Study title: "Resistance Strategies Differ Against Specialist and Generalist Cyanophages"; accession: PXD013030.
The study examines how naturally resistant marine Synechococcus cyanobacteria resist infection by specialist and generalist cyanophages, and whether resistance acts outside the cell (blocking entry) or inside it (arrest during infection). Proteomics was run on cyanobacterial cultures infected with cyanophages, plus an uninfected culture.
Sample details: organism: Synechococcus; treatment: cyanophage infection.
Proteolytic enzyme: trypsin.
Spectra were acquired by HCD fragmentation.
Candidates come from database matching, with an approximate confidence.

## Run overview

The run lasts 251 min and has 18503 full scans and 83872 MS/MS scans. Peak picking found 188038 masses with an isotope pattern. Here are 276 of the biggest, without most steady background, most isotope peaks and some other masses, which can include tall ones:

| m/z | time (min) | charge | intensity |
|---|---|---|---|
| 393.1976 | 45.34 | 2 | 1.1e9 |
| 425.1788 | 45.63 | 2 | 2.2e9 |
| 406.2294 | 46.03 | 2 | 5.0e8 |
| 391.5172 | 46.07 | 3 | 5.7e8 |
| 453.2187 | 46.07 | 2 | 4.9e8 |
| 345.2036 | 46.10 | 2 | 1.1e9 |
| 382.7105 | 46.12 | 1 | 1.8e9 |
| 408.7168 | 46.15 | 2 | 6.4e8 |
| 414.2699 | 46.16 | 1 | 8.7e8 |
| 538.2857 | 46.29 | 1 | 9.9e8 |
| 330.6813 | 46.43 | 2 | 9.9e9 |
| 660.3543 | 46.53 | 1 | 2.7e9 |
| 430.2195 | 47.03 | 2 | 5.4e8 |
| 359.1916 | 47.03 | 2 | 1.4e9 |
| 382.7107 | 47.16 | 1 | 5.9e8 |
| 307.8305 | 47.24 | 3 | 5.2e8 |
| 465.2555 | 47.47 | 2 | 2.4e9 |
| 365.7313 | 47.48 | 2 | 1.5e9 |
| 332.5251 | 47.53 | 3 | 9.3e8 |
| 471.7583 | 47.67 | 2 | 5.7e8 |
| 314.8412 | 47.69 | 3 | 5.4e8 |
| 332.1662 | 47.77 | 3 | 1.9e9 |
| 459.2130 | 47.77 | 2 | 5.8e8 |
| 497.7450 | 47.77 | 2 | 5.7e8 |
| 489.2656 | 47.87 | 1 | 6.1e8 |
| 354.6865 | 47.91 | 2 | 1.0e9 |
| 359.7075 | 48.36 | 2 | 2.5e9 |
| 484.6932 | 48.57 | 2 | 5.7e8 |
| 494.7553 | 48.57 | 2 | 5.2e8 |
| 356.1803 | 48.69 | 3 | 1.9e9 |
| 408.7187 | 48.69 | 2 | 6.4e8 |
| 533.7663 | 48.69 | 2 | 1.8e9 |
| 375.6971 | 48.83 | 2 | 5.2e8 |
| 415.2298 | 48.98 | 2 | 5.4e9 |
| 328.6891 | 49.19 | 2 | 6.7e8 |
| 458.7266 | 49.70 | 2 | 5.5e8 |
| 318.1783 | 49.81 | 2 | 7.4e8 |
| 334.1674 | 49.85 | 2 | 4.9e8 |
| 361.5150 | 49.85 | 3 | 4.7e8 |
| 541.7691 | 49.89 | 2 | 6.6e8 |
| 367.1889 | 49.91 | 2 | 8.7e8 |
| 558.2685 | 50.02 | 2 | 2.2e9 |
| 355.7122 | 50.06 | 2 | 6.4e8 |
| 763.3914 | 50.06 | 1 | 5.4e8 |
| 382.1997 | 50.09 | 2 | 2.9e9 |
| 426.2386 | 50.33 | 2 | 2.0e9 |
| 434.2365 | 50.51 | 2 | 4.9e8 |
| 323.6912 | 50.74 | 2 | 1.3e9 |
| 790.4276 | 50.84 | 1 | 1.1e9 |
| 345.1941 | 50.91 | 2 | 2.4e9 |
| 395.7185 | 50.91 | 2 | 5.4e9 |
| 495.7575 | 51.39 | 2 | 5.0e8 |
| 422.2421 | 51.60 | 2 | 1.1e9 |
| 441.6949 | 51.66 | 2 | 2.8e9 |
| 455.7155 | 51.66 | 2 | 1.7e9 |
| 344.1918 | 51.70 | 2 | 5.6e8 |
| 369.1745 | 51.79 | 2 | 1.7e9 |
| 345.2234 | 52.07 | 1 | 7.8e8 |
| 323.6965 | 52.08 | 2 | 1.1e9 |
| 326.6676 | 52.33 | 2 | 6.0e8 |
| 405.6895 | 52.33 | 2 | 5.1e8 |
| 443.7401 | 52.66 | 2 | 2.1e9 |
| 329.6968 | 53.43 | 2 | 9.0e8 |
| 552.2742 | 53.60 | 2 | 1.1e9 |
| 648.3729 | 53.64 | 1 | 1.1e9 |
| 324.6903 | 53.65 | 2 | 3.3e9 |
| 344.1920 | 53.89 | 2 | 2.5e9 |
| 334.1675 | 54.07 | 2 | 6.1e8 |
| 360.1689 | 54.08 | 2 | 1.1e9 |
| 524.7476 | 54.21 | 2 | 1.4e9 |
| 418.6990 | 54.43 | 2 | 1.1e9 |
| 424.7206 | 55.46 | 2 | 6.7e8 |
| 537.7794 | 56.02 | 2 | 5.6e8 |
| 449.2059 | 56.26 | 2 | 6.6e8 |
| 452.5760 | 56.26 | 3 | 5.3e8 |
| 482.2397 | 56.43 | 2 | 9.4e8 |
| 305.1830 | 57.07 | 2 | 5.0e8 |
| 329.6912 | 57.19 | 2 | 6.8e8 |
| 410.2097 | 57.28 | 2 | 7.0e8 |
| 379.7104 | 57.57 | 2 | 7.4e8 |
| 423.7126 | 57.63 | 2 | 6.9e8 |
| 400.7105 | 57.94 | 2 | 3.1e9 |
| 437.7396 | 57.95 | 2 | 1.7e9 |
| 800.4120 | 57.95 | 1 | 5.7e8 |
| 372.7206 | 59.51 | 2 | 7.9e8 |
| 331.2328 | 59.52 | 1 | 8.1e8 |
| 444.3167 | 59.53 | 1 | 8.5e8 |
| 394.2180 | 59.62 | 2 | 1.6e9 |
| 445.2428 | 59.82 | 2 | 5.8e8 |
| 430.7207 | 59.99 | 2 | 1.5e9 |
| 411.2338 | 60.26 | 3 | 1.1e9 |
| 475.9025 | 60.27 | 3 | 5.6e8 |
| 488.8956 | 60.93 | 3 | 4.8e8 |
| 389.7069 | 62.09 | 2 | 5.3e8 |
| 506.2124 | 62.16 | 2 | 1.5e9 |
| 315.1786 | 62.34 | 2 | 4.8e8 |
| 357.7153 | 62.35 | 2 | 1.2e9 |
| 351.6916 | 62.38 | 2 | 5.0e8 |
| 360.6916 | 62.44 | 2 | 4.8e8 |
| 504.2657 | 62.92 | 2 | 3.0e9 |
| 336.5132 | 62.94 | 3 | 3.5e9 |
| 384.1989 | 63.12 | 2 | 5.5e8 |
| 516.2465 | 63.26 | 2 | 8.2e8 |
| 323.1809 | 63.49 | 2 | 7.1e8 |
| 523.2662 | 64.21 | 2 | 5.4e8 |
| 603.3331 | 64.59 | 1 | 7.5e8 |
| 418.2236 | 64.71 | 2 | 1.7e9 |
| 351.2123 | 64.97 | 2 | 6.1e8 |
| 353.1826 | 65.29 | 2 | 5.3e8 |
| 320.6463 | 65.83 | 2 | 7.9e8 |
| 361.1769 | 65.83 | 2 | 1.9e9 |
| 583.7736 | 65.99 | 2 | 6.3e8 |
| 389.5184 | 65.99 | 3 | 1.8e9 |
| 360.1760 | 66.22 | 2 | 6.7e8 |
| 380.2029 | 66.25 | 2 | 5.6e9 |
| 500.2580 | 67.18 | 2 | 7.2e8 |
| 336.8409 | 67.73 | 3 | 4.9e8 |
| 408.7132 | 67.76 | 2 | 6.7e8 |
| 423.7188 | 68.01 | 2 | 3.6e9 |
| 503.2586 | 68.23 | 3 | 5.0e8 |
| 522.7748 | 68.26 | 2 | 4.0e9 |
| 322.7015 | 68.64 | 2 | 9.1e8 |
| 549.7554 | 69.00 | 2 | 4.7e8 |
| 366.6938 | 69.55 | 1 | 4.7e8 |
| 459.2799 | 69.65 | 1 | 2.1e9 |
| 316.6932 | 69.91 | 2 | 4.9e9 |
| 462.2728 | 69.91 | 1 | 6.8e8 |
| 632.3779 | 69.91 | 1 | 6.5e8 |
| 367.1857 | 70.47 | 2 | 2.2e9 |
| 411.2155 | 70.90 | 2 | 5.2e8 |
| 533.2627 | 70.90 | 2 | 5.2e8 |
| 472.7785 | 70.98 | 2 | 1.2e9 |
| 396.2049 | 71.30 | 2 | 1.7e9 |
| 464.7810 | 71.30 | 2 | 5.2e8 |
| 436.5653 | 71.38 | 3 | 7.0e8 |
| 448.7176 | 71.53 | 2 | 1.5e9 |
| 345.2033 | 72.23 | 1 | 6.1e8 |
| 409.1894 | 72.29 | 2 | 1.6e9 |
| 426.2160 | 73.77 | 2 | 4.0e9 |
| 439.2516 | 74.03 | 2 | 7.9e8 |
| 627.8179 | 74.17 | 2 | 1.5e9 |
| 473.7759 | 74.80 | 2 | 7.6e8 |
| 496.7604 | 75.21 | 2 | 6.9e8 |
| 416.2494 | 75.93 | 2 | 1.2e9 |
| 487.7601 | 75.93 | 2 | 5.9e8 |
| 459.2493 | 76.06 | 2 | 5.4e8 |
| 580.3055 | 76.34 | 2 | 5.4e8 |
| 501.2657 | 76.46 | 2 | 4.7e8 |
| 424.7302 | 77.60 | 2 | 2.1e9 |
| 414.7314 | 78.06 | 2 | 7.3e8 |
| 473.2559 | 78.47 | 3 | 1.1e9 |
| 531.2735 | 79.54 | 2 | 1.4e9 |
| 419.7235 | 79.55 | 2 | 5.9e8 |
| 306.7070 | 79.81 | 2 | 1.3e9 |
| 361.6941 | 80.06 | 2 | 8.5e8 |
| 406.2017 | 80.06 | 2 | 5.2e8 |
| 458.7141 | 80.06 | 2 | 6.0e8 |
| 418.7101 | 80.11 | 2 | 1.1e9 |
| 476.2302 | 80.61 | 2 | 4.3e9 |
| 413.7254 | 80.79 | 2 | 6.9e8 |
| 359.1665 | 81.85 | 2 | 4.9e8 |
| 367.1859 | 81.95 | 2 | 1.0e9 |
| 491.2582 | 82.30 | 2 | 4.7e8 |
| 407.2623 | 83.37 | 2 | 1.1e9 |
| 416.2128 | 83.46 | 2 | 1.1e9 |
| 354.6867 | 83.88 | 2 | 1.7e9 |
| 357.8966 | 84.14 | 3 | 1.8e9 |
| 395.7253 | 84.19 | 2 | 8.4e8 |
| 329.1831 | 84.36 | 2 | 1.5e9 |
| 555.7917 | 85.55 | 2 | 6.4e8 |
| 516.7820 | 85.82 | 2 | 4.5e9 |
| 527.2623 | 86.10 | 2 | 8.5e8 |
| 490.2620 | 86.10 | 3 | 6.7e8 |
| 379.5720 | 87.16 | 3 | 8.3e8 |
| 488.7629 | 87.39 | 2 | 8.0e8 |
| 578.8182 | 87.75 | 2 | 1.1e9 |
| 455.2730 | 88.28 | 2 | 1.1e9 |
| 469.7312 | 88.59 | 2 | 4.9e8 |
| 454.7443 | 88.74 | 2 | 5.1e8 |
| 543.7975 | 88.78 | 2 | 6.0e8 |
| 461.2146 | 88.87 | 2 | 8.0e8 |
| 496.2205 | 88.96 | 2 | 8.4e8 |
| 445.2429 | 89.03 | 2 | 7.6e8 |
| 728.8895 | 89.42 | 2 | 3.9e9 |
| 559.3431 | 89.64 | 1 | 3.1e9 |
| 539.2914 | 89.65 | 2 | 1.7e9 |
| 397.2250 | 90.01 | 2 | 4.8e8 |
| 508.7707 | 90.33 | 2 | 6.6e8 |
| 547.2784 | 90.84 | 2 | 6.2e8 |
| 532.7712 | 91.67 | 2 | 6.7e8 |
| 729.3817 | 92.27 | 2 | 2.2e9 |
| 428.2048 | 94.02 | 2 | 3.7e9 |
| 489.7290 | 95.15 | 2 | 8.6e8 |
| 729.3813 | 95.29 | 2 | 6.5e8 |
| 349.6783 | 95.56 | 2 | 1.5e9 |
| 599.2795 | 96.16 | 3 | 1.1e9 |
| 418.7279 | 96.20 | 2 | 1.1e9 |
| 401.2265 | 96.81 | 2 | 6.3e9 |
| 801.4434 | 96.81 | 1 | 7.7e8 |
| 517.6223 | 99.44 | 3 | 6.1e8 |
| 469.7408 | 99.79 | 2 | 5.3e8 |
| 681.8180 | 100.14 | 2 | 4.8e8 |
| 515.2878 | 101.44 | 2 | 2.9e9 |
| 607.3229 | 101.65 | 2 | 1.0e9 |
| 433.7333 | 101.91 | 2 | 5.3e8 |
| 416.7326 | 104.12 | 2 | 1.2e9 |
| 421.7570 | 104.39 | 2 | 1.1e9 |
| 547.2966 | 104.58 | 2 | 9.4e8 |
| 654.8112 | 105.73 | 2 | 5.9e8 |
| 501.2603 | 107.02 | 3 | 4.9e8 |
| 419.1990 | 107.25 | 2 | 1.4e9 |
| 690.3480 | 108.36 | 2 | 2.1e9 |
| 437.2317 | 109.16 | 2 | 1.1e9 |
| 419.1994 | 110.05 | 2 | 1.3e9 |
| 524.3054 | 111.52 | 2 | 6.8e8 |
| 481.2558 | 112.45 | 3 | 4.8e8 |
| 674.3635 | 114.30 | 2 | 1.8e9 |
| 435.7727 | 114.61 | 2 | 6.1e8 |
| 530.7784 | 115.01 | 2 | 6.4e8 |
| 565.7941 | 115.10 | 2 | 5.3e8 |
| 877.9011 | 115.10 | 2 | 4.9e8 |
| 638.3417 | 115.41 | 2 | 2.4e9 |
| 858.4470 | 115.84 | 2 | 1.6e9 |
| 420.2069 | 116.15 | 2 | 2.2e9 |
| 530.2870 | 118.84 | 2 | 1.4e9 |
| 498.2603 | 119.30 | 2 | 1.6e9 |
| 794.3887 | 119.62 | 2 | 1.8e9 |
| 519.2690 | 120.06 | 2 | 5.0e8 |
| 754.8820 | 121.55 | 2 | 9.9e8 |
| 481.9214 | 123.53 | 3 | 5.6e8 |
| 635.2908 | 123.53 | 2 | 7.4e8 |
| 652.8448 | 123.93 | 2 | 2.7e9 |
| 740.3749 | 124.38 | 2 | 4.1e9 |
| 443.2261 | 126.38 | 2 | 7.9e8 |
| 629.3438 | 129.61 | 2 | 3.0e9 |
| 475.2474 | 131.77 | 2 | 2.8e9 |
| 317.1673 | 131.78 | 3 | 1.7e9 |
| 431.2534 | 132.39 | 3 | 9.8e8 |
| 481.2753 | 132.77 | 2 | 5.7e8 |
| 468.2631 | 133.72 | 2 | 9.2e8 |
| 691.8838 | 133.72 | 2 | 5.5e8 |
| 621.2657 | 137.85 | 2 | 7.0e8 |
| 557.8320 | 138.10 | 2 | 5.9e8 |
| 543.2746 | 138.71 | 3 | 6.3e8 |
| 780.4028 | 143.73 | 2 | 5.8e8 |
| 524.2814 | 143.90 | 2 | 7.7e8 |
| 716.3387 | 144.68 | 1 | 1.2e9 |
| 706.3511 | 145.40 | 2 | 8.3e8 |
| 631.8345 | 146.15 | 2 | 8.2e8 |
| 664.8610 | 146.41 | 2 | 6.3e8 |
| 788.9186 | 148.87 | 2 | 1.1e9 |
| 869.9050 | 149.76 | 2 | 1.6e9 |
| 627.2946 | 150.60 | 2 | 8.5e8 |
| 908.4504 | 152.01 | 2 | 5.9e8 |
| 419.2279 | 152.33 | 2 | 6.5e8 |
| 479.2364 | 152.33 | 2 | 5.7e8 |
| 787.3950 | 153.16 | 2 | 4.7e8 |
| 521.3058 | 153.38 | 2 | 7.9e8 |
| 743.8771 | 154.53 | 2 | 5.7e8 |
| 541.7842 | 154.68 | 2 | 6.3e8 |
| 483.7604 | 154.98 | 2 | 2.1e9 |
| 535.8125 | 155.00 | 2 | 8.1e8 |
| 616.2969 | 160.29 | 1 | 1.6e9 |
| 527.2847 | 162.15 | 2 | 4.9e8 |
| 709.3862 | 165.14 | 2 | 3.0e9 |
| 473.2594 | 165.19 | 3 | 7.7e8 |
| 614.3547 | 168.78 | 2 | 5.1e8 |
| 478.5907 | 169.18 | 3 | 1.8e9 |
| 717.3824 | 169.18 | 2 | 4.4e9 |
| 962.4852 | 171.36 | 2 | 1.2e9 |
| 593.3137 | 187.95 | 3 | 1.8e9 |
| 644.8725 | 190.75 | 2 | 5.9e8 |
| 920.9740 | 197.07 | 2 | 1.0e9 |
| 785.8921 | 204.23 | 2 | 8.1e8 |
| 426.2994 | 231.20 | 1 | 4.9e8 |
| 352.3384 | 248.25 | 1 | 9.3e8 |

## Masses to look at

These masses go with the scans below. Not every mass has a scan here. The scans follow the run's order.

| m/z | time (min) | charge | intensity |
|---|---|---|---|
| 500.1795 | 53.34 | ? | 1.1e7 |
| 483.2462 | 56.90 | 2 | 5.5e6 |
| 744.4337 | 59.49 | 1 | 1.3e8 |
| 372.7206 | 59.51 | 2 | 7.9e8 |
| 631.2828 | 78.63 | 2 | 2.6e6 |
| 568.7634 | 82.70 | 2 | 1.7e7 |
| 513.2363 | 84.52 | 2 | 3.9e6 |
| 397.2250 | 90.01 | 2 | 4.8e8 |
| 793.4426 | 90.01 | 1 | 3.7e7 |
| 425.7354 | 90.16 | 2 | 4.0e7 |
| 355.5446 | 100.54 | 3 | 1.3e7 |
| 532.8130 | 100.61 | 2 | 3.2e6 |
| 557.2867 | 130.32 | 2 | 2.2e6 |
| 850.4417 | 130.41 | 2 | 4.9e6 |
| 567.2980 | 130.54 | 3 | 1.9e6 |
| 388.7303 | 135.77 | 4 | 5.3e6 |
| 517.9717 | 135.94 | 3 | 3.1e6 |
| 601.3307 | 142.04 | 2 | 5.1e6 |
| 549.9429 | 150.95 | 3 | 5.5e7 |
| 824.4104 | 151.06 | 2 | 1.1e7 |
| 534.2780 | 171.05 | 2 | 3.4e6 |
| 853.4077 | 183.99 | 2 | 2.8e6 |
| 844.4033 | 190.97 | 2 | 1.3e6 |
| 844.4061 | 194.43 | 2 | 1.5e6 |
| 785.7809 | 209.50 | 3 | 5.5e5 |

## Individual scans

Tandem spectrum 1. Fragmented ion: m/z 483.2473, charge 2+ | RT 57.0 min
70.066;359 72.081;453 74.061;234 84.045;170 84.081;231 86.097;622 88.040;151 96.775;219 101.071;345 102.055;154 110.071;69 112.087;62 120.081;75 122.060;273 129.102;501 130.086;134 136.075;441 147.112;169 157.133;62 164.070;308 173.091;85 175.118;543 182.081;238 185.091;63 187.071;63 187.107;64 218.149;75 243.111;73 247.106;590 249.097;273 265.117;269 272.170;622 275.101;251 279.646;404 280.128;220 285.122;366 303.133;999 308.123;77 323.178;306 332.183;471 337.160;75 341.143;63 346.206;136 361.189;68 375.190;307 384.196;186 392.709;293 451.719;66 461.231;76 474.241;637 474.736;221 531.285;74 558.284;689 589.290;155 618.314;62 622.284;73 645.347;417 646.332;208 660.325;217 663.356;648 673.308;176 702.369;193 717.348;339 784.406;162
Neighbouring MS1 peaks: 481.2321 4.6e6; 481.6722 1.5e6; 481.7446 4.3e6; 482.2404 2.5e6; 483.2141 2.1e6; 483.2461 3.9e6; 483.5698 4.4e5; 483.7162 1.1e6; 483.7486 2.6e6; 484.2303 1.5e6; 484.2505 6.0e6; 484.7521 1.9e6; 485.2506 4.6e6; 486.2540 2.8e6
Proposed peptide: none found

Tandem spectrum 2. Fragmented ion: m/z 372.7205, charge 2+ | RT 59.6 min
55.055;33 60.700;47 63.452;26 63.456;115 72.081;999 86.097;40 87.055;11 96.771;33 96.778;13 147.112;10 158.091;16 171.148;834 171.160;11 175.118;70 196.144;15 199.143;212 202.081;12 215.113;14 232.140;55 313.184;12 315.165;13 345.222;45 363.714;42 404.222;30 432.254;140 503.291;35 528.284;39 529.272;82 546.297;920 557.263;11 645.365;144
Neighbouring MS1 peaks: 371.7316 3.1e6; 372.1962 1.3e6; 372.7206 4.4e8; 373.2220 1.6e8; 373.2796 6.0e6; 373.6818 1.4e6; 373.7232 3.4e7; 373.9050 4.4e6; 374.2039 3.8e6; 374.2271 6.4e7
Proposed peptide: VVNSLGR (confident)
Fragment ions: 175.118 is y(1) | 232.140 is y(2) | 345.222 is y(3) | 432.254 is y(4) | 546.297 is y(5) | 645.365 is y(6) | 199.143 is b(2) | 313.184 is b(3) | 158.091 is y(1)-NH3 | 215.113 is y(2)-NH3 | 528.284 is y(5)-H2O | 529.272 is y(5)-NH3 | 171.148 is a(2) | 363.714 is parent-H2O 2+ | 202.081 is int. NS | 315.165 is int. NSL | 72.081 is immonium V | 86.097 is immonium L/I | 87.055 is immonium N

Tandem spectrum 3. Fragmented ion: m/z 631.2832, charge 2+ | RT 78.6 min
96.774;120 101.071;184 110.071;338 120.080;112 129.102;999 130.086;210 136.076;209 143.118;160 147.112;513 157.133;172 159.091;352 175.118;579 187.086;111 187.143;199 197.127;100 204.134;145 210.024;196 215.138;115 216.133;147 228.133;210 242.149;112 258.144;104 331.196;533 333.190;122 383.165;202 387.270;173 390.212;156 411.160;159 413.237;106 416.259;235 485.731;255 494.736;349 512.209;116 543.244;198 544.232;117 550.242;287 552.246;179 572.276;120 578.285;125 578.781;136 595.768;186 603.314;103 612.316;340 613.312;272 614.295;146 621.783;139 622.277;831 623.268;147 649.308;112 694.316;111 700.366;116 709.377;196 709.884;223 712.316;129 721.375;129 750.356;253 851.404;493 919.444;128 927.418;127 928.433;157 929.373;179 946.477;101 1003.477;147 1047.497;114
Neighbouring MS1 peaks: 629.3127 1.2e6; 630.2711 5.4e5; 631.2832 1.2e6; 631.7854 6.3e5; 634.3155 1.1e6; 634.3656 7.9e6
Proposed peptide: ASDHTTVC(cam)GWK (confident)
Fragment ions: 147.112 is y(1) | 333.190 is y(2) | 390.212 is y(3) | 550.242 is y(4) | 649.308 is y(5) | 750.356 is y(6) | 851.404 is y(7) | 494.736 is y(8) 2+ | 552.246 is y(9) 2+ | 595.768 is y(10) 2+ | 411.160 is b(4) | 512.209 is b(5) | 712.316 is b(7) | 929.373 is b(9) | 129.102 is y(1)-H2O | 130.086 is y(1)-NH3 | 485.731 is y(8)-H2O 2+ | 543.244 is y(9)-H2O 2+ | 694.316 is b(7)-H2O | 383.165 is a(4) | 622.277 is parent-H2O 2+ | 110.071 is immonium H | 159.091 is immonium W

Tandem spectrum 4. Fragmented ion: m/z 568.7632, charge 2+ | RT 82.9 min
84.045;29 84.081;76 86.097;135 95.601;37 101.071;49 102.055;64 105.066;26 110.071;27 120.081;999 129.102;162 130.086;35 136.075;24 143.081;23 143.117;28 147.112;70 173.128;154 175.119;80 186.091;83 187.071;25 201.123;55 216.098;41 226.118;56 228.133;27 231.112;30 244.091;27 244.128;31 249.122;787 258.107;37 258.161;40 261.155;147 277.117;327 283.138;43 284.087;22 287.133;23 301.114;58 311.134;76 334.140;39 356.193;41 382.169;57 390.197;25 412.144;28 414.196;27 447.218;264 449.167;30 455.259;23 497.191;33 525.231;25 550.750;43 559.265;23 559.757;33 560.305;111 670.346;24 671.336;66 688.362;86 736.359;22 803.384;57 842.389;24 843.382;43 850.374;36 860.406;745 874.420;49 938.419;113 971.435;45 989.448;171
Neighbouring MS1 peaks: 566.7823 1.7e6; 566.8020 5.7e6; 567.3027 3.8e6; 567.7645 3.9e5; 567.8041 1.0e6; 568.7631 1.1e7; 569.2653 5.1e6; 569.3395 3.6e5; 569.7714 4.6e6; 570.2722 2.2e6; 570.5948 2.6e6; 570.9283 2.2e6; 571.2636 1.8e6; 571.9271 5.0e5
Proposed peptide: FEGDQLGENK (confident)
Fragment ions: 147.112 is y(1) | 261.155 is y(2) | 390.197 is y(3) | 447.218 is y(4) | 560.305 is y(5) | 688.362 is y(6) | 803.384 is y(7) | 860.406 is y(8) | 989.448 is y(9) | 277.117 is b(2) | 334.140 is b(3) | 449.167 is b(4) | 129.102 is y(1)-H2O | 130.086 is y(1)-NH3 | 244.128 is y(2)-NH3 | 670.346 is y(6)-H2O | 671.336 is y(6)-NH3 | 842.389 is y(8)-H2O | 843.382 is y(8)-NH3 | 971.435 is y(9)-H2O | 249.122 is a(2) | 559.757 is parent-H2O 2+ | 187.071 is int. EG | 216.098 is int. DQ-CO | 244.091 is int. DQ | 301.114 is int. GDQ | 414.196 is int. GDQL | 84.045 is immonium E-H2O | 84.081 is immonium K-NH3 | 86.097 is immonium L/I | 101.071 is immonium Q | 102.055 is immonium E | 120.081 is immonium F

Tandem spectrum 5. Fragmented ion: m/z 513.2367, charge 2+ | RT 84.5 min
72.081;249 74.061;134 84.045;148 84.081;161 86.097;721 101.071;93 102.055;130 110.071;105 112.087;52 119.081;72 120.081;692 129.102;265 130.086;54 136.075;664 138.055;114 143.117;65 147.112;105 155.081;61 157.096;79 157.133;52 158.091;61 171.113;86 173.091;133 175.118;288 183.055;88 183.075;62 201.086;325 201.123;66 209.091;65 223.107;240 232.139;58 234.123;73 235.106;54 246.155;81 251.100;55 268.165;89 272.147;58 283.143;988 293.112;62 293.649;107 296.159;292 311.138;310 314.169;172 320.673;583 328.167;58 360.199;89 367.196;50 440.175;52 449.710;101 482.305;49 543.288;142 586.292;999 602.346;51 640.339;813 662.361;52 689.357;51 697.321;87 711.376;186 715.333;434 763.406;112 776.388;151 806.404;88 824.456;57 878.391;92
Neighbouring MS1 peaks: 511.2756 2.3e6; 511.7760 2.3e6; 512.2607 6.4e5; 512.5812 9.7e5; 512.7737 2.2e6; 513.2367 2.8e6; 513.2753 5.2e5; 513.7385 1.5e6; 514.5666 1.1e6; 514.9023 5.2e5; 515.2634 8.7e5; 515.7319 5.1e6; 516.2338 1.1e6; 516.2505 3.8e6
Proposed peptide: FYEPEQGR (confident)
Fragment ions: 175.118 is y(1) | 232.139 is y(2) | 360.199 is y(3) | 586.292 is y(5) | 293.649 is y(5) 2+ | 715.333 is y(6) | 878.391 is y(7) | 311.138 is b(2) | 440.175 is b(3) | 158.091 is y(1)-NH3 | 697.321 is y(6)-H2O | 283.143 is a(2) | 293.112 is int. YE | 84.045 is immonium E-H2O | 101.071 is immonium Q | 102.055 is immonium E | 112.087 is immonium R-NH3 | 120.081 is immonium F | 136.075 is immonium Y

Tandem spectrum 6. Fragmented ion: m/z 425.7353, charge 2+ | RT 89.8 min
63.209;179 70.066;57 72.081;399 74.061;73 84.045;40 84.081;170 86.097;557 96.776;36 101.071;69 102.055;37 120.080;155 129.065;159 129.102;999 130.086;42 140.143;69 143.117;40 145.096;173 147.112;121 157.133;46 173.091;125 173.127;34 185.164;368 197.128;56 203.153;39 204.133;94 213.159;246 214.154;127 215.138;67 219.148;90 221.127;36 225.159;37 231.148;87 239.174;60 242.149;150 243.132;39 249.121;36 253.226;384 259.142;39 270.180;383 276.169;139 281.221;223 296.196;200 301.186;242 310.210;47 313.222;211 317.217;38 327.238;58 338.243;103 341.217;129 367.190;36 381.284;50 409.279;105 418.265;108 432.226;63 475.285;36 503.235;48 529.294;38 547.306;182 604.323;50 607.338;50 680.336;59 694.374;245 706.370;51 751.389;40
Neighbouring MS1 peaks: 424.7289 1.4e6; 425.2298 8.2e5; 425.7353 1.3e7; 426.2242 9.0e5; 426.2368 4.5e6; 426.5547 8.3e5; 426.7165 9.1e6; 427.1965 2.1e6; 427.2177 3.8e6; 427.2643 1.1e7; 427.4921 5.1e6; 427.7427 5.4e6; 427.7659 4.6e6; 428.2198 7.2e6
Proposed peptide: (cam)-VFETGIK (leaning)
Fragment ions: 147.112 is y(1) | 317.217 is y(3) | 418.265 is y(4) | 547.306 is y(5) | 694.374 is y(6) | 130.086 is y(1)-NH3 | 529.294 is y(5)-H2O | 129.102 is a(1) | 276.169 is a(2) | 72.081 is immonium V | 74.061 is immonium T | 84.045 is immonium E-H2O | 84.081 is immonium K-NH3 | 86.097 is immonium L/I | 102.055 is immonium E | 120.080 is immonium F

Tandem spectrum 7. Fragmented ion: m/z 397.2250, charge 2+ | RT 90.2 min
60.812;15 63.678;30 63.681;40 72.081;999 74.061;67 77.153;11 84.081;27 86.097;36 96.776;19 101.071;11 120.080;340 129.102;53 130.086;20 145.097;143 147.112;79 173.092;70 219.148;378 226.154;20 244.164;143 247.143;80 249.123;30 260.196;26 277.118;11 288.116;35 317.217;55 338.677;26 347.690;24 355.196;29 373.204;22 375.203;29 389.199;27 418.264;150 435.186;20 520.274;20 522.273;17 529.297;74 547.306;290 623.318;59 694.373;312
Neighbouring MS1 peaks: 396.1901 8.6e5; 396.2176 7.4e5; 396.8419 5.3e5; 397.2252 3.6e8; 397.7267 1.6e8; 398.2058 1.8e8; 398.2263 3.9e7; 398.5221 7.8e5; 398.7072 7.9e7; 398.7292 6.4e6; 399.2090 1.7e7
Proposed peptide: VFETGIK (confident)
Fragment ions: 147.112 is y(1) | 260.196 is y(2) | 317.217 is y(3) | 418.264 is y(4) | 547.306 is y(5) | 694.373 is y(6) | 347.690 is y(6) 2+ | 247.143 is b(2) | 129.102 is y(1)-H2O | 130.086 is y(1)-NH3 | 529.297 is y(5)-H2O | 219.148 is a(2) | 249.123 is int. FE-CO | 277.118 is int. FE | 288.116 is int. ETG | 435.186 is int. FETG | 72.081 is immonium V | 74.061 is immonium T | 84.081 is immonium K-NH3 | 86.097 is immonium L/I | 120.080 is immonium F

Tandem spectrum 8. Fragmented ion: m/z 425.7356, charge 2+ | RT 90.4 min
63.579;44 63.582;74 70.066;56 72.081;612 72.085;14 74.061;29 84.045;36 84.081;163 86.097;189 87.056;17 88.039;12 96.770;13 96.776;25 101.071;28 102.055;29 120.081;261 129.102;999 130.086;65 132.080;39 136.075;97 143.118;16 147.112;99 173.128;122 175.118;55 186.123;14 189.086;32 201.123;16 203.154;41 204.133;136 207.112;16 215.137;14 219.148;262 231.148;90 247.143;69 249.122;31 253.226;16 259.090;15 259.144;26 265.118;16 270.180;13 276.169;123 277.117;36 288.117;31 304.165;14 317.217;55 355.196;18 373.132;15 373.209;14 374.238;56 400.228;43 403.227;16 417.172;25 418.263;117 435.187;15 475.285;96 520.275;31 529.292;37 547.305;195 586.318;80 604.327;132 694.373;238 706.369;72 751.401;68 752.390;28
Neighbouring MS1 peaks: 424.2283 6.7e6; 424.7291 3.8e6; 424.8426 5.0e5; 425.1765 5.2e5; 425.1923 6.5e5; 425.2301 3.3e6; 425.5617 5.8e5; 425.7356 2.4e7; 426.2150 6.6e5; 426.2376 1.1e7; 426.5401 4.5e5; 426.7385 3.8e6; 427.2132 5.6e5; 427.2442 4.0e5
Proposed peptide: (cam)-VFETGIK (tentative); else VFE(cam)TGIK (doubtful); else VFETGIK(cam) (doubtful)
Fragment ions, assuming the first: 147.112 is y(1) | 317.217 is y(3) | 418.263 is y(4) | 547.305 is y(5) | 694.373 is y(6) | 304.165 is b(2) | 130.086 is y(1)-NH3 | 201.123 is y(4)-NH3 2+ | 529.292 is y(5)-H2O | 129.102 is a(1) | 276.169 is a(2) | 249.122 is int. FE-CO | 277.117 is int. FE | 288.117 is int. ETG | 435.187 is int. FETG | 72.081 is immonium V | 74.061 is immonium T | 84.045 is immonium E-H2O | 84.081 is immonium K-NH3 | 86.097 is immonium L/I | 102.055 is immonium E | 120.081 is immonium F

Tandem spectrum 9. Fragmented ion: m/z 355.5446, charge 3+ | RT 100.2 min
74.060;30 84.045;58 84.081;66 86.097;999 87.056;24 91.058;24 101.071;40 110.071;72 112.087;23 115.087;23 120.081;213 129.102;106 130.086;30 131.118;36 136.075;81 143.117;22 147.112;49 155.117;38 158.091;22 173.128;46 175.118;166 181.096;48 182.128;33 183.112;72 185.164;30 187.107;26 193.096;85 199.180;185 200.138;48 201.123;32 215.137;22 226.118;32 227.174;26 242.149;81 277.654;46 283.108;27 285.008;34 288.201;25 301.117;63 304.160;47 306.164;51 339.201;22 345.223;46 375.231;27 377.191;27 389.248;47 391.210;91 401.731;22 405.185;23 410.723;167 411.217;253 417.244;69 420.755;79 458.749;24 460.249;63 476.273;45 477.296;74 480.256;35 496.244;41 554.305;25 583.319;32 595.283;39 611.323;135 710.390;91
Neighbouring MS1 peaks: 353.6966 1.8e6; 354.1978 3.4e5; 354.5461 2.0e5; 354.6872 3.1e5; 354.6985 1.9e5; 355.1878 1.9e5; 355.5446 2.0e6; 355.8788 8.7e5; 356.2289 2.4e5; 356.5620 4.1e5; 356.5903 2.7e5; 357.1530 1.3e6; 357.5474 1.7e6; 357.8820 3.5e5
Proposed peptide: LLQVGHIER (fairly confident)
Fragment ions: 175.118 is y(1) | 304.160 is y(2) | 417.244 is y(3) | 554.305 is y(4) | 277.654 is y(4) 2+ | 611.323 is y(5) | 306.164 is y(5) 2+ | 710.390 is y(6) | 476.273 is y(8) 2+ | 227.174 is b(2) | 158.091 is y(1)-NH3 | 410.723 is y(7)-H2O 2+ | 411.217 is y(7)-NH3 2+ | 199.180 is a(2) | 242.149 is int. LQ | 84.045 is immonium E-H2O | 86.097 is immonium L/I | 101.071 is immonium Q | 110.071 is immonium H | 112.087 is immonium R-NH3

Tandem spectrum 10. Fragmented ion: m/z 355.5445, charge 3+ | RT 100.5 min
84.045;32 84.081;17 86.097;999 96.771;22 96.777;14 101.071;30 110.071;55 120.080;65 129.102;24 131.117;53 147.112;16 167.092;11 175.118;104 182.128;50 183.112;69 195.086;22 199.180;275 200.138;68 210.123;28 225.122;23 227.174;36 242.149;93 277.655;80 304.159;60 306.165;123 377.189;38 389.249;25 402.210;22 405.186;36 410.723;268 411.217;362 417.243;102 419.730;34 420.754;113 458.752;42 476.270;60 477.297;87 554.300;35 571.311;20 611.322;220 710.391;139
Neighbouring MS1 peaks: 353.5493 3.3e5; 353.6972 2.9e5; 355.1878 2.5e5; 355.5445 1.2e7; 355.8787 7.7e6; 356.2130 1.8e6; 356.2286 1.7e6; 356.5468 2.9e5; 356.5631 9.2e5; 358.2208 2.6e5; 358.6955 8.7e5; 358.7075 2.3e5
The same precursor as scan 9 and at about the same time. The peaks in common include scan 9's y(2), y(3), y(4), y(4) 2+, y(5), y(5) 2+, y(6) and y(8) 2+.
Proposed peptide: LLQVGHIER (fairly confident)
Fragment ions: 175.118 is y(1) | 304.159 is y(2) | 417.243 is y(3) | 554.300 is y(4) | 277.655 is y(4) 2+ | 611.322 is y(5) | 306.165 is y(5) 2+ | 710.391 is y(6) | 419.730 is y(7) 2+ | 476.270 is y(8) 2+ | 227.174 is b(2) | 410.723 is y(7)-H2O 2+ | 411.217 is y(7)-NH3 2+ | 199.180 is a(2) | 167.092 is int. GH-CO | 195.086 is int. GH | 242.149 is int. LQ | 84.045 is immonium E-H2O | 86.097 is immonium L/I | 101.071 is immonium Q | 110.071 is immonium H

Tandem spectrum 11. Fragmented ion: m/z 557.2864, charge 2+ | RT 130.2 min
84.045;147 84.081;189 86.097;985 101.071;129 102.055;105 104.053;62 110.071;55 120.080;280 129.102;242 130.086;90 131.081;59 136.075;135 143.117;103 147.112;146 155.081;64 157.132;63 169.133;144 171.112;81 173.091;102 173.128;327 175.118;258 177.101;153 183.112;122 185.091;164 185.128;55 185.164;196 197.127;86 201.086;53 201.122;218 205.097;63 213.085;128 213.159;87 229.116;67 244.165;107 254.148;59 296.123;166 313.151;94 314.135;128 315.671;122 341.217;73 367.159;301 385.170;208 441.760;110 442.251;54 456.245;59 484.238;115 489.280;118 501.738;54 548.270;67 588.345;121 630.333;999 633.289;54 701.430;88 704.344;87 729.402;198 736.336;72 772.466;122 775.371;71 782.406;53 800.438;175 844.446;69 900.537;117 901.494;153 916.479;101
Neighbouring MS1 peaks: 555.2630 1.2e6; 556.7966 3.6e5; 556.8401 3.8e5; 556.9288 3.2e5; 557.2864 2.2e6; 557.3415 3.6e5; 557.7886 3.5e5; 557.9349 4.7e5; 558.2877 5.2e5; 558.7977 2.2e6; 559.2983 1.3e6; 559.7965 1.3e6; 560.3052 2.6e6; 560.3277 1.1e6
Proposed peptide: DPTAVPWTAR (confident)
Fragment ions: 175.118 is y(1) | 630.333 is y(5) | 315.671 is y(5) 2+ | 729.402 is y(6) | 800.438 is y(7) | 213.085 is b(2) | 314.135 is b(3) | 385.170 is b(4) | 484.238 is b(5) | 296.123 is b(3)-H2O | 367.159 is b(4)-H2O | 185.091 is a(2) | 456.245 is a(5)

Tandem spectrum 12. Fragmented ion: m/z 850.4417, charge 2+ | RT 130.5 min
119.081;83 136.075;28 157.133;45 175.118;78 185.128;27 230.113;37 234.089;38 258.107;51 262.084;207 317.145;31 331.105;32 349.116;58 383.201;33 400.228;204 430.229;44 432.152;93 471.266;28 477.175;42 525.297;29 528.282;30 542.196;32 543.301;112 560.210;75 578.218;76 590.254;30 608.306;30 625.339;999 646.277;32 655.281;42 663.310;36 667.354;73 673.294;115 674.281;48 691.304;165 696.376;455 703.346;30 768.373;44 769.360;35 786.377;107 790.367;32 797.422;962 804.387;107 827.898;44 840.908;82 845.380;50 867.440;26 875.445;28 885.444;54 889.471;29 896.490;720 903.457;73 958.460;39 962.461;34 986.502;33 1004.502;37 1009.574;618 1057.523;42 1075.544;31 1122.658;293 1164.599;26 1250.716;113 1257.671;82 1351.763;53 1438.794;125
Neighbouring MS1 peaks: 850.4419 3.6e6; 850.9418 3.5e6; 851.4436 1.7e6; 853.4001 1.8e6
Proposed peptide: TC(cam)STQLLVTAPGAPQR (confident)
Fragment ions: 175.118 is y(1) | 400.228 is y(3) | 471.266 is y(4) | 528.282 is y(5) | 625.339 is y(6) | 696.376 is y(7) | 797.422 is y(8) | 896.490 is y(9) | 1009.574 is y(10) | 1122.658 is y(11) | 1250.716 is y(12) | 1351.763 is y(13) | 1438.794 is y(14) | 262.084 is b(2) | 349.116 is b(3) | 578.218 is b(5) | 691.304 is b(6) | 804.387 is b(7) | 903.457 is b(8) | 1004.502 is b(9) | 1075.544 is b(10) | 383.201 is y(3)-NH3 | 608.306 is y(6)-NH3 | 331.105 is b(3)-H2O | 432.152 is b(4)-H2O | 560.210 is b(5)-H2O | 673.294 is b(6)-H2O | 674.281 is b(6)-NH3 | 786.377 is b(7)-H2O | 885.444 is b(8)-H2O | 986.502 is b(9)-H2O | 1057.523 is b(10)-H2O | 234.089 is a(2) | 663.310 is a(6) | 230.113 is int. TQ | 317.145 is int. STQ | 430.229 is int. STQL | 477.175 is int. C(cam)STQ

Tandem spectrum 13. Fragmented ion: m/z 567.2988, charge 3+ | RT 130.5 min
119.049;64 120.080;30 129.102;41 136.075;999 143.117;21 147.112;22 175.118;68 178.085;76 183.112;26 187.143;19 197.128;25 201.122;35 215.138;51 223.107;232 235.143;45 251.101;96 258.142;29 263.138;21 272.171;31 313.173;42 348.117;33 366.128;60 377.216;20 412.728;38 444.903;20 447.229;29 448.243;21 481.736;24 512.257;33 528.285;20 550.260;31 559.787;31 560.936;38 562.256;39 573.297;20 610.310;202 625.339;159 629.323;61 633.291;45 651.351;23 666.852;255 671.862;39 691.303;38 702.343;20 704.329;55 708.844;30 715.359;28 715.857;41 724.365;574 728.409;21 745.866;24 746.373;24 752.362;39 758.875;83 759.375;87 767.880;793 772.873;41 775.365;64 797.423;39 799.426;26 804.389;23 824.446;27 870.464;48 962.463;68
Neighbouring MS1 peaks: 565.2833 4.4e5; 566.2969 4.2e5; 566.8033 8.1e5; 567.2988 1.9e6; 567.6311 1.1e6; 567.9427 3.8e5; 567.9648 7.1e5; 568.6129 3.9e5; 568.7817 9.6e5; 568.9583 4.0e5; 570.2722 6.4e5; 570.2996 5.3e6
Same neutral mass as scan 12, at another charge and at about the same time. The peaks in common include scan 12's b(6), b(7), y(1), y(5), y(6) and y(8).
Proposed peptide: TC(cam)STQLLVTAPGAPQR (fairly confident)
Fragment ions: 175.118 is y(1) | 528.285 is y(5) | 625.339 is y(6) | 313.173 is y(6) 2+ | 797.423 is y(8) | 691.303 is b(6) | 804.389 is b(7)

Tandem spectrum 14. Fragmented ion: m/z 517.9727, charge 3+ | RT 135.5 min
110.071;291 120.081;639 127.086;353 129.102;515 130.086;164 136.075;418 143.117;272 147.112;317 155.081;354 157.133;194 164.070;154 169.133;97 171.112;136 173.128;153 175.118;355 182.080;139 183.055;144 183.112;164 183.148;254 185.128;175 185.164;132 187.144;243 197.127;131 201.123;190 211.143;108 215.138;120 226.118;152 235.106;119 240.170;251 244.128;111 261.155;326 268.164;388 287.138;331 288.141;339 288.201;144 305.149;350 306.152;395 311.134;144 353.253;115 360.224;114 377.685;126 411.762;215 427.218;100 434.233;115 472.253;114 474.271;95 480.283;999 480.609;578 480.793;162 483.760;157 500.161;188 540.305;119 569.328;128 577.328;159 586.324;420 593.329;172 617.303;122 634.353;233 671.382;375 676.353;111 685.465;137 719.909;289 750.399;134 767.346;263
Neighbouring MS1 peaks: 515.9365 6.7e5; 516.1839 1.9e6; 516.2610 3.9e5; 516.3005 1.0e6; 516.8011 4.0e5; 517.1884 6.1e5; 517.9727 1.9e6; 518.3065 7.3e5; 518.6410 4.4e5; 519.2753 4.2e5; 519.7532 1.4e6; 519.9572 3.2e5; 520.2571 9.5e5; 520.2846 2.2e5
Proposed peptide: LPGLPDHHVLLVNK (confident)
Fragment ions: 147.112 is y(1) | 261.155 is y(2) | 360.224 is y(3) | 685.465 is y(6) | 411.762 is y(7) 2+ | 586.324 is y(10) 2+ | 671.382 is y(12) 2+ | 719.909 is y(13) 2+ | 211.143 is b(2) | 268.164 is b(3) | 593.329 is b(6) | 483.760 is b(9) 2+ | 540.305 is b(10) 2+ | 129.102 is y(1)-H2O | 130.086 is y(1)-NH3 | 244.128 is y(2)-NH3 | 577.328 is y(10)-H2O 2+ | 634.353 is y(11)-NH3 2+ | 183.148 is a(2) | 240.170 is a(3) | 617.303 is int. PGLPDH | 110.071 is immonium H

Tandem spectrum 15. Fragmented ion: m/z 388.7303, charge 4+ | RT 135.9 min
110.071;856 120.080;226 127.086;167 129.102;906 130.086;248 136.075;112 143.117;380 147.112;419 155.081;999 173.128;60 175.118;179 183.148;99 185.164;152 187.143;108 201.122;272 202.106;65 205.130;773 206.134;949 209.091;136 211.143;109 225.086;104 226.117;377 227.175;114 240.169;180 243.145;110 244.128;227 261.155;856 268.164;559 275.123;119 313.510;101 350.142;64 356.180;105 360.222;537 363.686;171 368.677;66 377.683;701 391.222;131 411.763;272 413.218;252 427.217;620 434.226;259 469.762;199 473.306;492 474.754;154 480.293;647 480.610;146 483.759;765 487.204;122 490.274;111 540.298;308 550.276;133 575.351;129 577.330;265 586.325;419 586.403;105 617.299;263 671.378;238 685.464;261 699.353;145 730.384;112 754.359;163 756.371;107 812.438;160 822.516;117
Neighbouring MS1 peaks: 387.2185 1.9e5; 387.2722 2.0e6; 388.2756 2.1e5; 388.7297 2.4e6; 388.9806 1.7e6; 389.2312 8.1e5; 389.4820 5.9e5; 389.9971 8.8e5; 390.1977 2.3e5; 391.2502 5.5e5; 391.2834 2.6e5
The same neutral mass as scan 14, at another charge and at about the same time. Shared peaks include that scan's b(10) 2+, y(1), y(2), y(3), y(6), y(7) 2+, y(10) 2+ and y(12) 2+.
Proposed peptide: LPGLPDHHVLLVNK (confident)
Fragment ions: 147.112 is y(1) | 261.155 is y(2) | 360.222 is y(3) | 473.306 is y(4) | 685.464 is y(6) | 822.516 is y(7) | 411.763 is y(7) 2+ | 480.293 is y(8) 2+ | 586.325 is y(10) 2+ | 391.222 is y(10) 3+ | 671.378 is y(12) 2+ | 211.143 is b(2) | 268.164 is b(3) | 730.384 is b(7) | 434.226 is b(8) 2+ | 483.759 is b(9) 2+ | 540.298 is b(10) 2+ | 129.102 is y(1)-H2O | 130.086 is y(1)-NH3 | 243.145 is y(2)-H2O | 244.128 is y(2)-NH3 | 577.330 is y(10)-H2O 2+ | 474.754 is b(9)-H2O 2+ | 183.148 is a(2) | 240.169 is a(3) | 127.086 is int. PG-CO | 155.081 is int. PG | 227.175 is int. LL | 275.123 is int. HH | 350.142 is int. PDH | 487.204 is int. PDHH | 617.299 is int. PGLPDH | 699.353 is int. PDHHVL | 110.071 is immonium H

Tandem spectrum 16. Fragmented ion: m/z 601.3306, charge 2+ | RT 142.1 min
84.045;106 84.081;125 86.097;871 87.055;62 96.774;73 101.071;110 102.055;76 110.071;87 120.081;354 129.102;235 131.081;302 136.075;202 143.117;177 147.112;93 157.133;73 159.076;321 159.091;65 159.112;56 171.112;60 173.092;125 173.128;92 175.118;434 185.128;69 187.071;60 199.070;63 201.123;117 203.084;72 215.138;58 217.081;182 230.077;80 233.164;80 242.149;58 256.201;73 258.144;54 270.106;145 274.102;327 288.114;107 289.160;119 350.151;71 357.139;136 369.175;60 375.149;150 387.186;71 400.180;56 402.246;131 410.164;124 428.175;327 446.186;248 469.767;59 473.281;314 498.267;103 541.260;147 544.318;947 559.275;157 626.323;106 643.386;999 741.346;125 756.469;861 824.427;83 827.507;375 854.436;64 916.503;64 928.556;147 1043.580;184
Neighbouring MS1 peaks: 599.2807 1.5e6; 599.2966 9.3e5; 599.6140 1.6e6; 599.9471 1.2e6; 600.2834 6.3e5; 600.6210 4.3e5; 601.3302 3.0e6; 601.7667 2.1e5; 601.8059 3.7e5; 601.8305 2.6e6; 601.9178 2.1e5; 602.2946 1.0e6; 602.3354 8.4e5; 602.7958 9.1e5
Proposed peptide: SADTALVAAINR (confident)
Fragment ions: 175.118 is y(1) | 289.160 is y(2) | 402.246 is y(3) | 473.281 is y(4) | 544.318 is y(5) | 643.386 is y(6) | 756.469 is y(7) | 827.507 is y(8) | 928.556 is y(9) | 1043.580 is y(10) | 159.076 is b(2) | 274.102 is b(3) | 375.149 is b(4) | 446.186 is b(5) | 559.275 is b(6) | 357.139 is b(4)-H2O | 428.175 is b(5)-H2O | 541.260 is b(6)-H2O | 131.081 is a(2) | 143.117 is int. VA-CO | 157.133 is int. AL-CO | 171.112 is int. VA | 173.092 is int. TA | 185.128 is int. AL | 187.071 is int. AD | 199.070 is int. DT-H2O | 217.081 is int. DT | 242.149 is int. VAA | 86.097 is immonium L/I | 87.055 is immonium N

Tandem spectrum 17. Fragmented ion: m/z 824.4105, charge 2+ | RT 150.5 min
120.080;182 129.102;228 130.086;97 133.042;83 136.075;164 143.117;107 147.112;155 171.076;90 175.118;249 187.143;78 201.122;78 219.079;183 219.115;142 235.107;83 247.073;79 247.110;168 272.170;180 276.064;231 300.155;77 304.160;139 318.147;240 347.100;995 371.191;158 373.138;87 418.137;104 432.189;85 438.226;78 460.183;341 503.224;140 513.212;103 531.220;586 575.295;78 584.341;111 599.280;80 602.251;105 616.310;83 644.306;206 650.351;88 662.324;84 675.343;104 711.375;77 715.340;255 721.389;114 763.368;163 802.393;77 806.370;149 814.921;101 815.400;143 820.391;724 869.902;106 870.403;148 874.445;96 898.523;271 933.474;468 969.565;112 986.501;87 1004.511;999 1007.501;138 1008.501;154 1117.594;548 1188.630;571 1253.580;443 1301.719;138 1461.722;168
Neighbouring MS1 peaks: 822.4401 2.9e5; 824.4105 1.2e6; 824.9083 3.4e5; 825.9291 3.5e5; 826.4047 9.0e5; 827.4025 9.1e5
Proposed peptide: C(cam)DALAIAIGTSHGAYK (confident)
Fragment ions: 147.112 is y(1) | 575.295 is y(5) | 662.324 is y(6) | 763.368 is y(7) | 820.391 is y(8) | 933.474 is y(9) | 1004.511 is y(10) | 1117.594 is y(11) | 1188.630 is y(12) | 1301.719 is y(13) | 276.064 is b(2) | 347.100 is b(3) | 460.183 is b(4) | 531.220 is b(5) | 644.306 is b(6) | 715.340 is b(7) | 986.501 is b(10) | 129.102 is y(1)-H2O | 130.086 is y(1)-NH3 | 513.212 is b(5)-H2O | 133.042 is a(1) | 432.189 is a(4) | 503.224 is a(5) | 616.310 is a(6) | 815.400 is parent-H2O 2+ | 235.107 is int. AY | 300.155 is int. DAL | 371.191 is int. DALA | 136.075 is immonium Y

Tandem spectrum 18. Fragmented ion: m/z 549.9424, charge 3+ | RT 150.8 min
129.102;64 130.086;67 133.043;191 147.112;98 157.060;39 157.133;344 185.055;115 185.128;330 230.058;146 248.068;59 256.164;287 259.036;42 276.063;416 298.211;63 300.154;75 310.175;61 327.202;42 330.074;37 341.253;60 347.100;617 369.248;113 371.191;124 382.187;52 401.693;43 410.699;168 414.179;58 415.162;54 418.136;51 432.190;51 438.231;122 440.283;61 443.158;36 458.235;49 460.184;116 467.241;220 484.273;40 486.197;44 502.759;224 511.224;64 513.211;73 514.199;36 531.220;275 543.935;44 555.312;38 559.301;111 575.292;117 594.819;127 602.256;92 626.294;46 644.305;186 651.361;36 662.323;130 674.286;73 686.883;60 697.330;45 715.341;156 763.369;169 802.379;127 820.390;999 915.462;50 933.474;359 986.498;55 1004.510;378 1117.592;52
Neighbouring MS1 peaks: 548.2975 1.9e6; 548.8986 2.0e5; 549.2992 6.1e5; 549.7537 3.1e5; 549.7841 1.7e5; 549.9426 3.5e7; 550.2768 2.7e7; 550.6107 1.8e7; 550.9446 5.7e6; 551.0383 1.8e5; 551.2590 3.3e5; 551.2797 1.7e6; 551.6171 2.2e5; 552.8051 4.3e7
Same neutral mass as scan 17, in a different charge state and at about the same time. Shared peaks include scan 17's y(1), y(5), y(6), y(7), y(8), y(9), y(10) and y(11).
Proposed peptide: C(cam)DALAIAIGTSHGAYK (confident)
Fragment ions: 147.112 is y(1) | 310.175 is y(2) | 438.231 is y(4) | 575.292 is y(5) | 662.323 is y(6) | 763.369 is y(7) | 382.187 is y(7) 2+ | 820.390 is y(8) | 410.699 is y(8) 2+ | 933.474 is y(9) | 467.241 is y(9) 2+ | 1004.510 is y(10) | 502.759 is y(10) 2+ | 1117.592 is y(11) | 559.301 is y(11) 2+ | 594.819 is y(12) 2+ | 651.361 is y(13) 2+ | 686.883 is y(14) 2+ | 276.063 is b(2) | 347.100 is b(3) | 460.184 is b(4) | 531.220 is b(5) | 644.305 is b(6) | 715.341 is b(7) | 986.498 is b(10) | 129.102 is y(1)-H2O | 130.086 is y(1)-NH3 | 802.379 is y(8)-H2O | 401.693 is y(8)-H2O 2+ | 915.462 is y(9)-H2O | 458.235 is y(9)-H2O 2+ | 513.211 is b(5)-H2O | 626.294 is b(6)-H2O | 697.330 is b(7)-H2O | 133.043 is a(1) | 248.068 is a(2) | 432.190 is a(4) | 543.935 is parent-H2O 3+ | 157.133 is int. AL-CO | 185.128 is int. AL | 256.164 is int. ALA | 298.211 is int. LAI | 300.154 is int. DAL | 369.248 is int. ALAI | 371.191 is int. DALA

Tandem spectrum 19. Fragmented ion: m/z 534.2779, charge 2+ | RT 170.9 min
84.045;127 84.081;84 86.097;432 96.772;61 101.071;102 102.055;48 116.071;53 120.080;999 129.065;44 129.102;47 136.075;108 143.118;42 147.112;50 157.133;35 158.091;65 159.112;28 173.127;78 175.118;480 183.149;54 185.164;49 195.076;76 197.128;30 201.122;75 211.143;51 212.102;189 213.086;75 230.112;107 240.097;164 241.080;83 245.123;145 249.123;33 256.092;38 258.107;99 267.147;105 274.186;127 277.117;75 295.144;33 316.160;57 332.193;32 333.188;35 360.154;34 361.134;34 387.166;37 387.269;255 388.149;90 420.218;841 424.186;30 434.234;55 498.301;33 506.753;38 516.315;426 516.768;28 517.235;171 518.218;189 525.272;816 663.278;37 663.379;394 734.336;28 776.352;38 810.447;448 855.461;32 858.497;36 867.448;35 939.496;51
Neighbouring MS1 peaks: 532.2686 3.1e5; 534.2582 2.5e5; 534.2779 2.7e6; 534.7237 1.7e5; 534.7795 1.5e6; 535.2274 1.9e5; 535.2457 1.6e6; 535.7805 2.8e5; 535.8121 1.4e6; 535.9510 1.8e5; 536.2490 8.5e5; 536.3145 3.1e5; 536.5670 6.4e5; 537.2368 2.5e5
Proposed peptide: QEFFELVR (confident)
Fragment ions: 175.118 is y(1) | 274.186 is y(2) | 387.269 is y(3) | 516.315 is y(4) | 663.379 is y(5) | 332.193 is y(5) 2+ | 810.447 is y(6) | 939.496 is y(7) | 258.107 is b(2) | 158.091 is y(1)-NH3 | 498.301 is y(4)-H2O | 240.097 is b(2)-H2O | 241.080 is b(2)-NH3 | 387.166 is b(3)-H2O | 388.149 is b(3)-NH3 | 663.278 is b(5)-H2O | 776.352 is b(6)-H2O | 101.071 is a(1) | 230.112 is a(2) | 525.272 is parent-H2O 2+ | 249.123 is int. EF-CO | 267.147 is int. FF-CO | 277.117 is int. EF | 295.144 is int. FF | 424.186 is int. EFF | 84.045 is immonium E-H2O | 86.097 is immonium L/I | 102.055 is immonium E | 120.080 is immonium F

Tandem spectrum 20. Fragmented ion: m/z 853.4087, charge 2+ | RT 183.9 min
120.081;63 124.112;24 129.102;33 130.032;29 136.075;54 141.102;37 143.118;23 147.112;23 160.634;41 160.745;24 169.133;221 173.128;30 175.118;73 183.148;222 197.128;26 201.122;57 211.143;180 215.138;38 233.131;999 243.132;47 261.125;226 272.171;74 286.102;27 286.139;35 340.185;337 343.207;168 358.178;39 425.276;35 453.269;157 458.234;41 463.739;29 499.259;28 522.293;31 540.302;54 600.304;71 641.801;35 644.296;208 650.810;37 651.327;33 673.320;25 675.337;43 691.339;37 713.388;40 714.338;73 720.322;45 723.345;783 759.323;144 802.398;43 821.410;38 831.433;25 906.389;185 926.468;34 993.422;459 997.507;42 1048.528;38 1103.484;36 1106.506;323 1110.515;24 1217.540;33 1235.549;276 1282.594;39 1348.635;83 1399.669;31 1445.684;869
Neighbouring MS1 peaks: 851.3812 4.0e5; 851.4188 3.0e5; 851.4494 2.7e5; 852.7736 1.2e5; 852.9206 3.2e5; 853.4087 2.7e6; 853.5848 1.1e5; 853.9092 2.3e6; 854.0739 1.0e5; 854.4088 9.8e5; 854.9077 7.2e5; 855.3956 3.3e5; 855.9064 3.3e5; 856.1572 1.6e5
Proposed peptide: M(ox)IPLELSFDGEDAPR (confident)
Fragment ions: 175.118 is y(1) | 272.171 is y(2) | 343.207 is y(3) | 458.234 is y(4) | 644.296 is y(6) | 759.323 is y(7) | 906.389 is y(8) | 993.422 is y(9) | 1106.506 is y(10) | 1235.549 is y(11) | 1348.635 is y(12) | 1445.684 is y(13) | 723.345 is y(13) 2+ | 261.125 is b(2) | 358.178 is b(3) | 600.304 is b(5) | 713.388 is b(6) | 1217.540 is y(11)-H2O | 714.338 is y(13)-H2O 2+ | 197.128 is b(2)-CH4SO | 233.131 is a(2) | 821.410 is parent-CH4SO 2+ | 173.128 is int. LS-CO | 183.148 is int. IP-CO | 201.122 is int. LS | 211.143 is int. IP | 215.138 is int. LE-CO | 243.132 is int. LE | 340.185 is int. PLE | 453.269 is int. IPLE | 540.302 is int. PLELS | 120.081 is immonium F

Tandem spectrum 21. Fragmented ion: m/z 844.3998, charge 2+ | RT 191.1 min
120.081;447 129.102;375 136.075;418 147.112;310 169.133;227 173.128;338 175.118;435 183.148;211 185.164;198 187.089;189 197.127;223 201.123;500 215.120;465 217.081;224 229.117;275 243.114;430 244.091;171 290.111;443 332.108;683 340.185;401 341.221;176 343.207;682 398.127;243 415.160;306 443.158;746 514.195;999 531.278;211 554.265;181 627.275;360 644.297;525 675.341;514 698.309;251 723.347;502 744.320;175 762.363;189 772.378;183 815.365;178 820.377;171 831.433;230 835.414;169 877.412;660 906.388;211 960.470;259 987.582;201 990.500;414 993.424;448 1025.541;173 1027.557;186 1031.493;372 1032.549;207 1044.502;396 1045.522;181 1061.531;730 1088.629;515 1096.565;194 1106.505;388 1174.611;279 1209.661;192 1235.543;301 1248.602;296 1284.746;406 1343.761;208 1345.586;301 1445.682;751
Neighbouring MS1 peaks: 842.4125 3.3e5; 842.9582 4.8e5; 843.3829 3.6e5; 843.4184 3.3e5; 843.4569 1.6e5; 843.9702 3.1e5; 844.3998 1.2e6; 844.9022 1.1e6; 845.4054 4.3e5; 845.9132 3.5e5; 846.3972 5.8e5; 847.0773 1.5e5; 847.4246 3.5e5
Proposed peptide: unknown

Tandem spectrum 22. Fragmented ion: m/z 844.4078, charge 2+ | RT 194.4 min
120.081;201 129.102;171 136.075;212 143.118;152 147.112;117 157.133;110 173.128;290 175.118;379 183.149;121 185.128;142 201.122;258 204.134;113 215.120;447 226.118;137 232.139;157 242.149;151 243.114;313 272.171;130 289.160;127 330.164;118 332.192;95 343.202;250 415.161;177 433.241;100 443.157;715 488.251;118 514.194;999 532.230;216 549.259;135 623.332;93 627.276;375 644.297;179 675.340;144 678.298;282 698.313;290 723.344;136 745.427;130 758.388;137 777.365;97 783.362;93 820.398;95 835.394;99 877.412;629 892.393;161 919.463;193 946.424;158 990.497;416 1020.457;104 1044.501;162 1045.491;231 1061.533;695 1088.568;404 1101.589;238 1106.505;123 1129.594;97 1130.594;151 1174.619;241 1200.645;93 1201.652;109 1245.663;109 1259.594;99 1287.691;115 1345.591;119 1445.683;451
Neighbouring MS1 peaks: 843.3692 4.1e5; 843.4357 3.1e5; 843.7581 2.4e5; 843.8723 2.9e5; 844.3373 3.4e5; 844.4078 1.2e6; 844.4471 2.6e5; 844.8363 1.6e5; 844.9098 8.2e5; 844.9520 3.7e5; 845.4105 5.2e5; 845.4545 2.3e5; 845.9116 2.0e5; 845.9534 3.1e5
Proposed peptide: unidentified

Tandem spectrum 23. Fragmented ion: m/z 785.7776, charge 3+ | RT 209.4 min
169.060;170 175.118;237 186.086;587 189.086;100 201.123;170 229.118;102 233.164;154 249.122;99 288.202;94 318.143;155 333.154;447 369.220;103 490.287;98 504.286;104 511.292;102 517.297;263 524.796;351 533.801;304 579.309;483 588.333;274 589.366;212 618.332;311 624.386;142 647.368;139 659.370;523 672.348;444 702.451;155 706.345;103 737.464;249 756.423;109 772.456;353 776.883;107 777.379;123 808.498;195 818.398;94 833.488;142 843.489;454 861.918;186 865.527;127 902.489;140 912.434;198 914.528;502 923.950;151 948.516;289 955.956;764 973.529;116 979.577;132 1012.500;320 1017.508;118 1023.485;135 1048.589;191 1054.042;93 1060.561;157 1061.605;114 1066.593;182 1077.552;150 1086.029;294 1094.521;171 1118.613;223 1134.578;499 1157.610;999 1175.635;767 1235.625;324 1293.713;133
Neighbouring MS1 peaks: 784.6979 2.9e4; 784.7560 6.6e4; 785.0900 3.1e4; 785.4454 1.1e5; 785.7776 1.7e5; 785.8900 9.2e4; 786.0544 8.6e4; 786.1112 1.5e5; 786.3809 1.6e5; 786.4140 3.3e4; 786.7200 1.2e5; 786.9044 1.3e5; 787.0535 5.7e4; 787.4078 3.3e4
Proposed peptide: IGRPTVIAGNSLGGFAALAAGAELK at M+1 (confident)
Fragment ions: 517.297 is y(5) | 588.333 is y(6) | 659.370 is y(7) | 772.456 is y(8) | 843.489 is y(9) | 914.528 is y(10) | 1061.605 is y(11) | 1118.613 is y(12) | 1175.635 is y(13) | 624.386 is b(6) | 737.464 is b(7) | 808.498 is b(8) | 865.527 is b(9) | 979.577 is b(10) | 490.287 is b(10) 2+ | 1066.593 is b(11) | 533.801 is b(11) 2+ | 1293.713 is b(14) | 647.368 is b(14) 2+ | 756.423 is b(16) 2+ | 1157.610 is y(13)-H2O | 579.309 is y(13)-H2O 2+ | 1048.589 is b(11)-H2O | 524.796 is b(11)-H2O 2+ | 201.123 is int. TV | 333.154 is int. GGFA

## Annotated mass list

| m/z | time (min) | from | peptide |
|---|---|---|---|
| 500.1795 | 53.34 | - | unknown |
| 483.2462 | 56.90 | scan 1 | unknown |
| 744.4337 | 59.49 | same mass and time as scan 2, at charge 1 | VVNSLGR |
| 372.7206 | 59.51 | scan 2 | VVNSLGR |
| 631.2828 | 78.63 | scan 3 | ASDHTTVC(cam)GWK |
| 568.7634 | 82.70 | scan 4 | FEGDQLGENK |
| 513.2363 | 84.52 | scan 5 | FYEPEQGR |
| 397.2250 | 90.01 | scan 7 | VFETGIK |
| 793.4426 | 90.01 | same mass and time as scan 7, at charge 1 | VFETGIK |
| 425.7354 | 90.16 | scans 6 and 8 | (cam)-VFETGIK (uncertain) |
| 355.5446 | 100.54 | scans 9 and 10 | LLQVGHIER |
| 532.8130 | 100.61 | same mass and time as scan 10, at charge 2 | LLQVGHIER |
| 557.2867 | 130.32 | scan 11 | DPTAVPWTAR |
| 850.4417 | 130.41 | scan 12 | TC(cam)STQLLVTAPGAPQR |
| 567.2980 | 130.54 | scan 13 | TC(cam)STQLLVTAPGAPQR |
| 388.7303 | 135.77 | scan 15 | LPGLPDHHVLLVNK |
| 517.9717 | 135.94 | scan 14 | LPGLPDHHVLLVNK |
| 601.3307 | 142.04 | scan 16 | SADTALVAAINR |
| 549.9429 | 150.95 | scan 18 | C(cam)DALAIAIGTSHGAYK |
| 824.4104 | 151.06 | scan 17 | C(cam)DALAIAIGTSHGAYK |
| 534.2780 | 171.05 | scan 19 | QEFFELVR |
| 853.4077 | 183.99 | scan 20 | M(ox)IPLELSFDGEDAPR |
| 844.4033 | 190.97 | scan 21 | unknown |
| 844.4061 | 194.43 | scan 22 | unknown |
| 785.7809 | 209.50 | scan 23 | IGRPTVIAGNSLGGFAALAAGAELK at M+1 |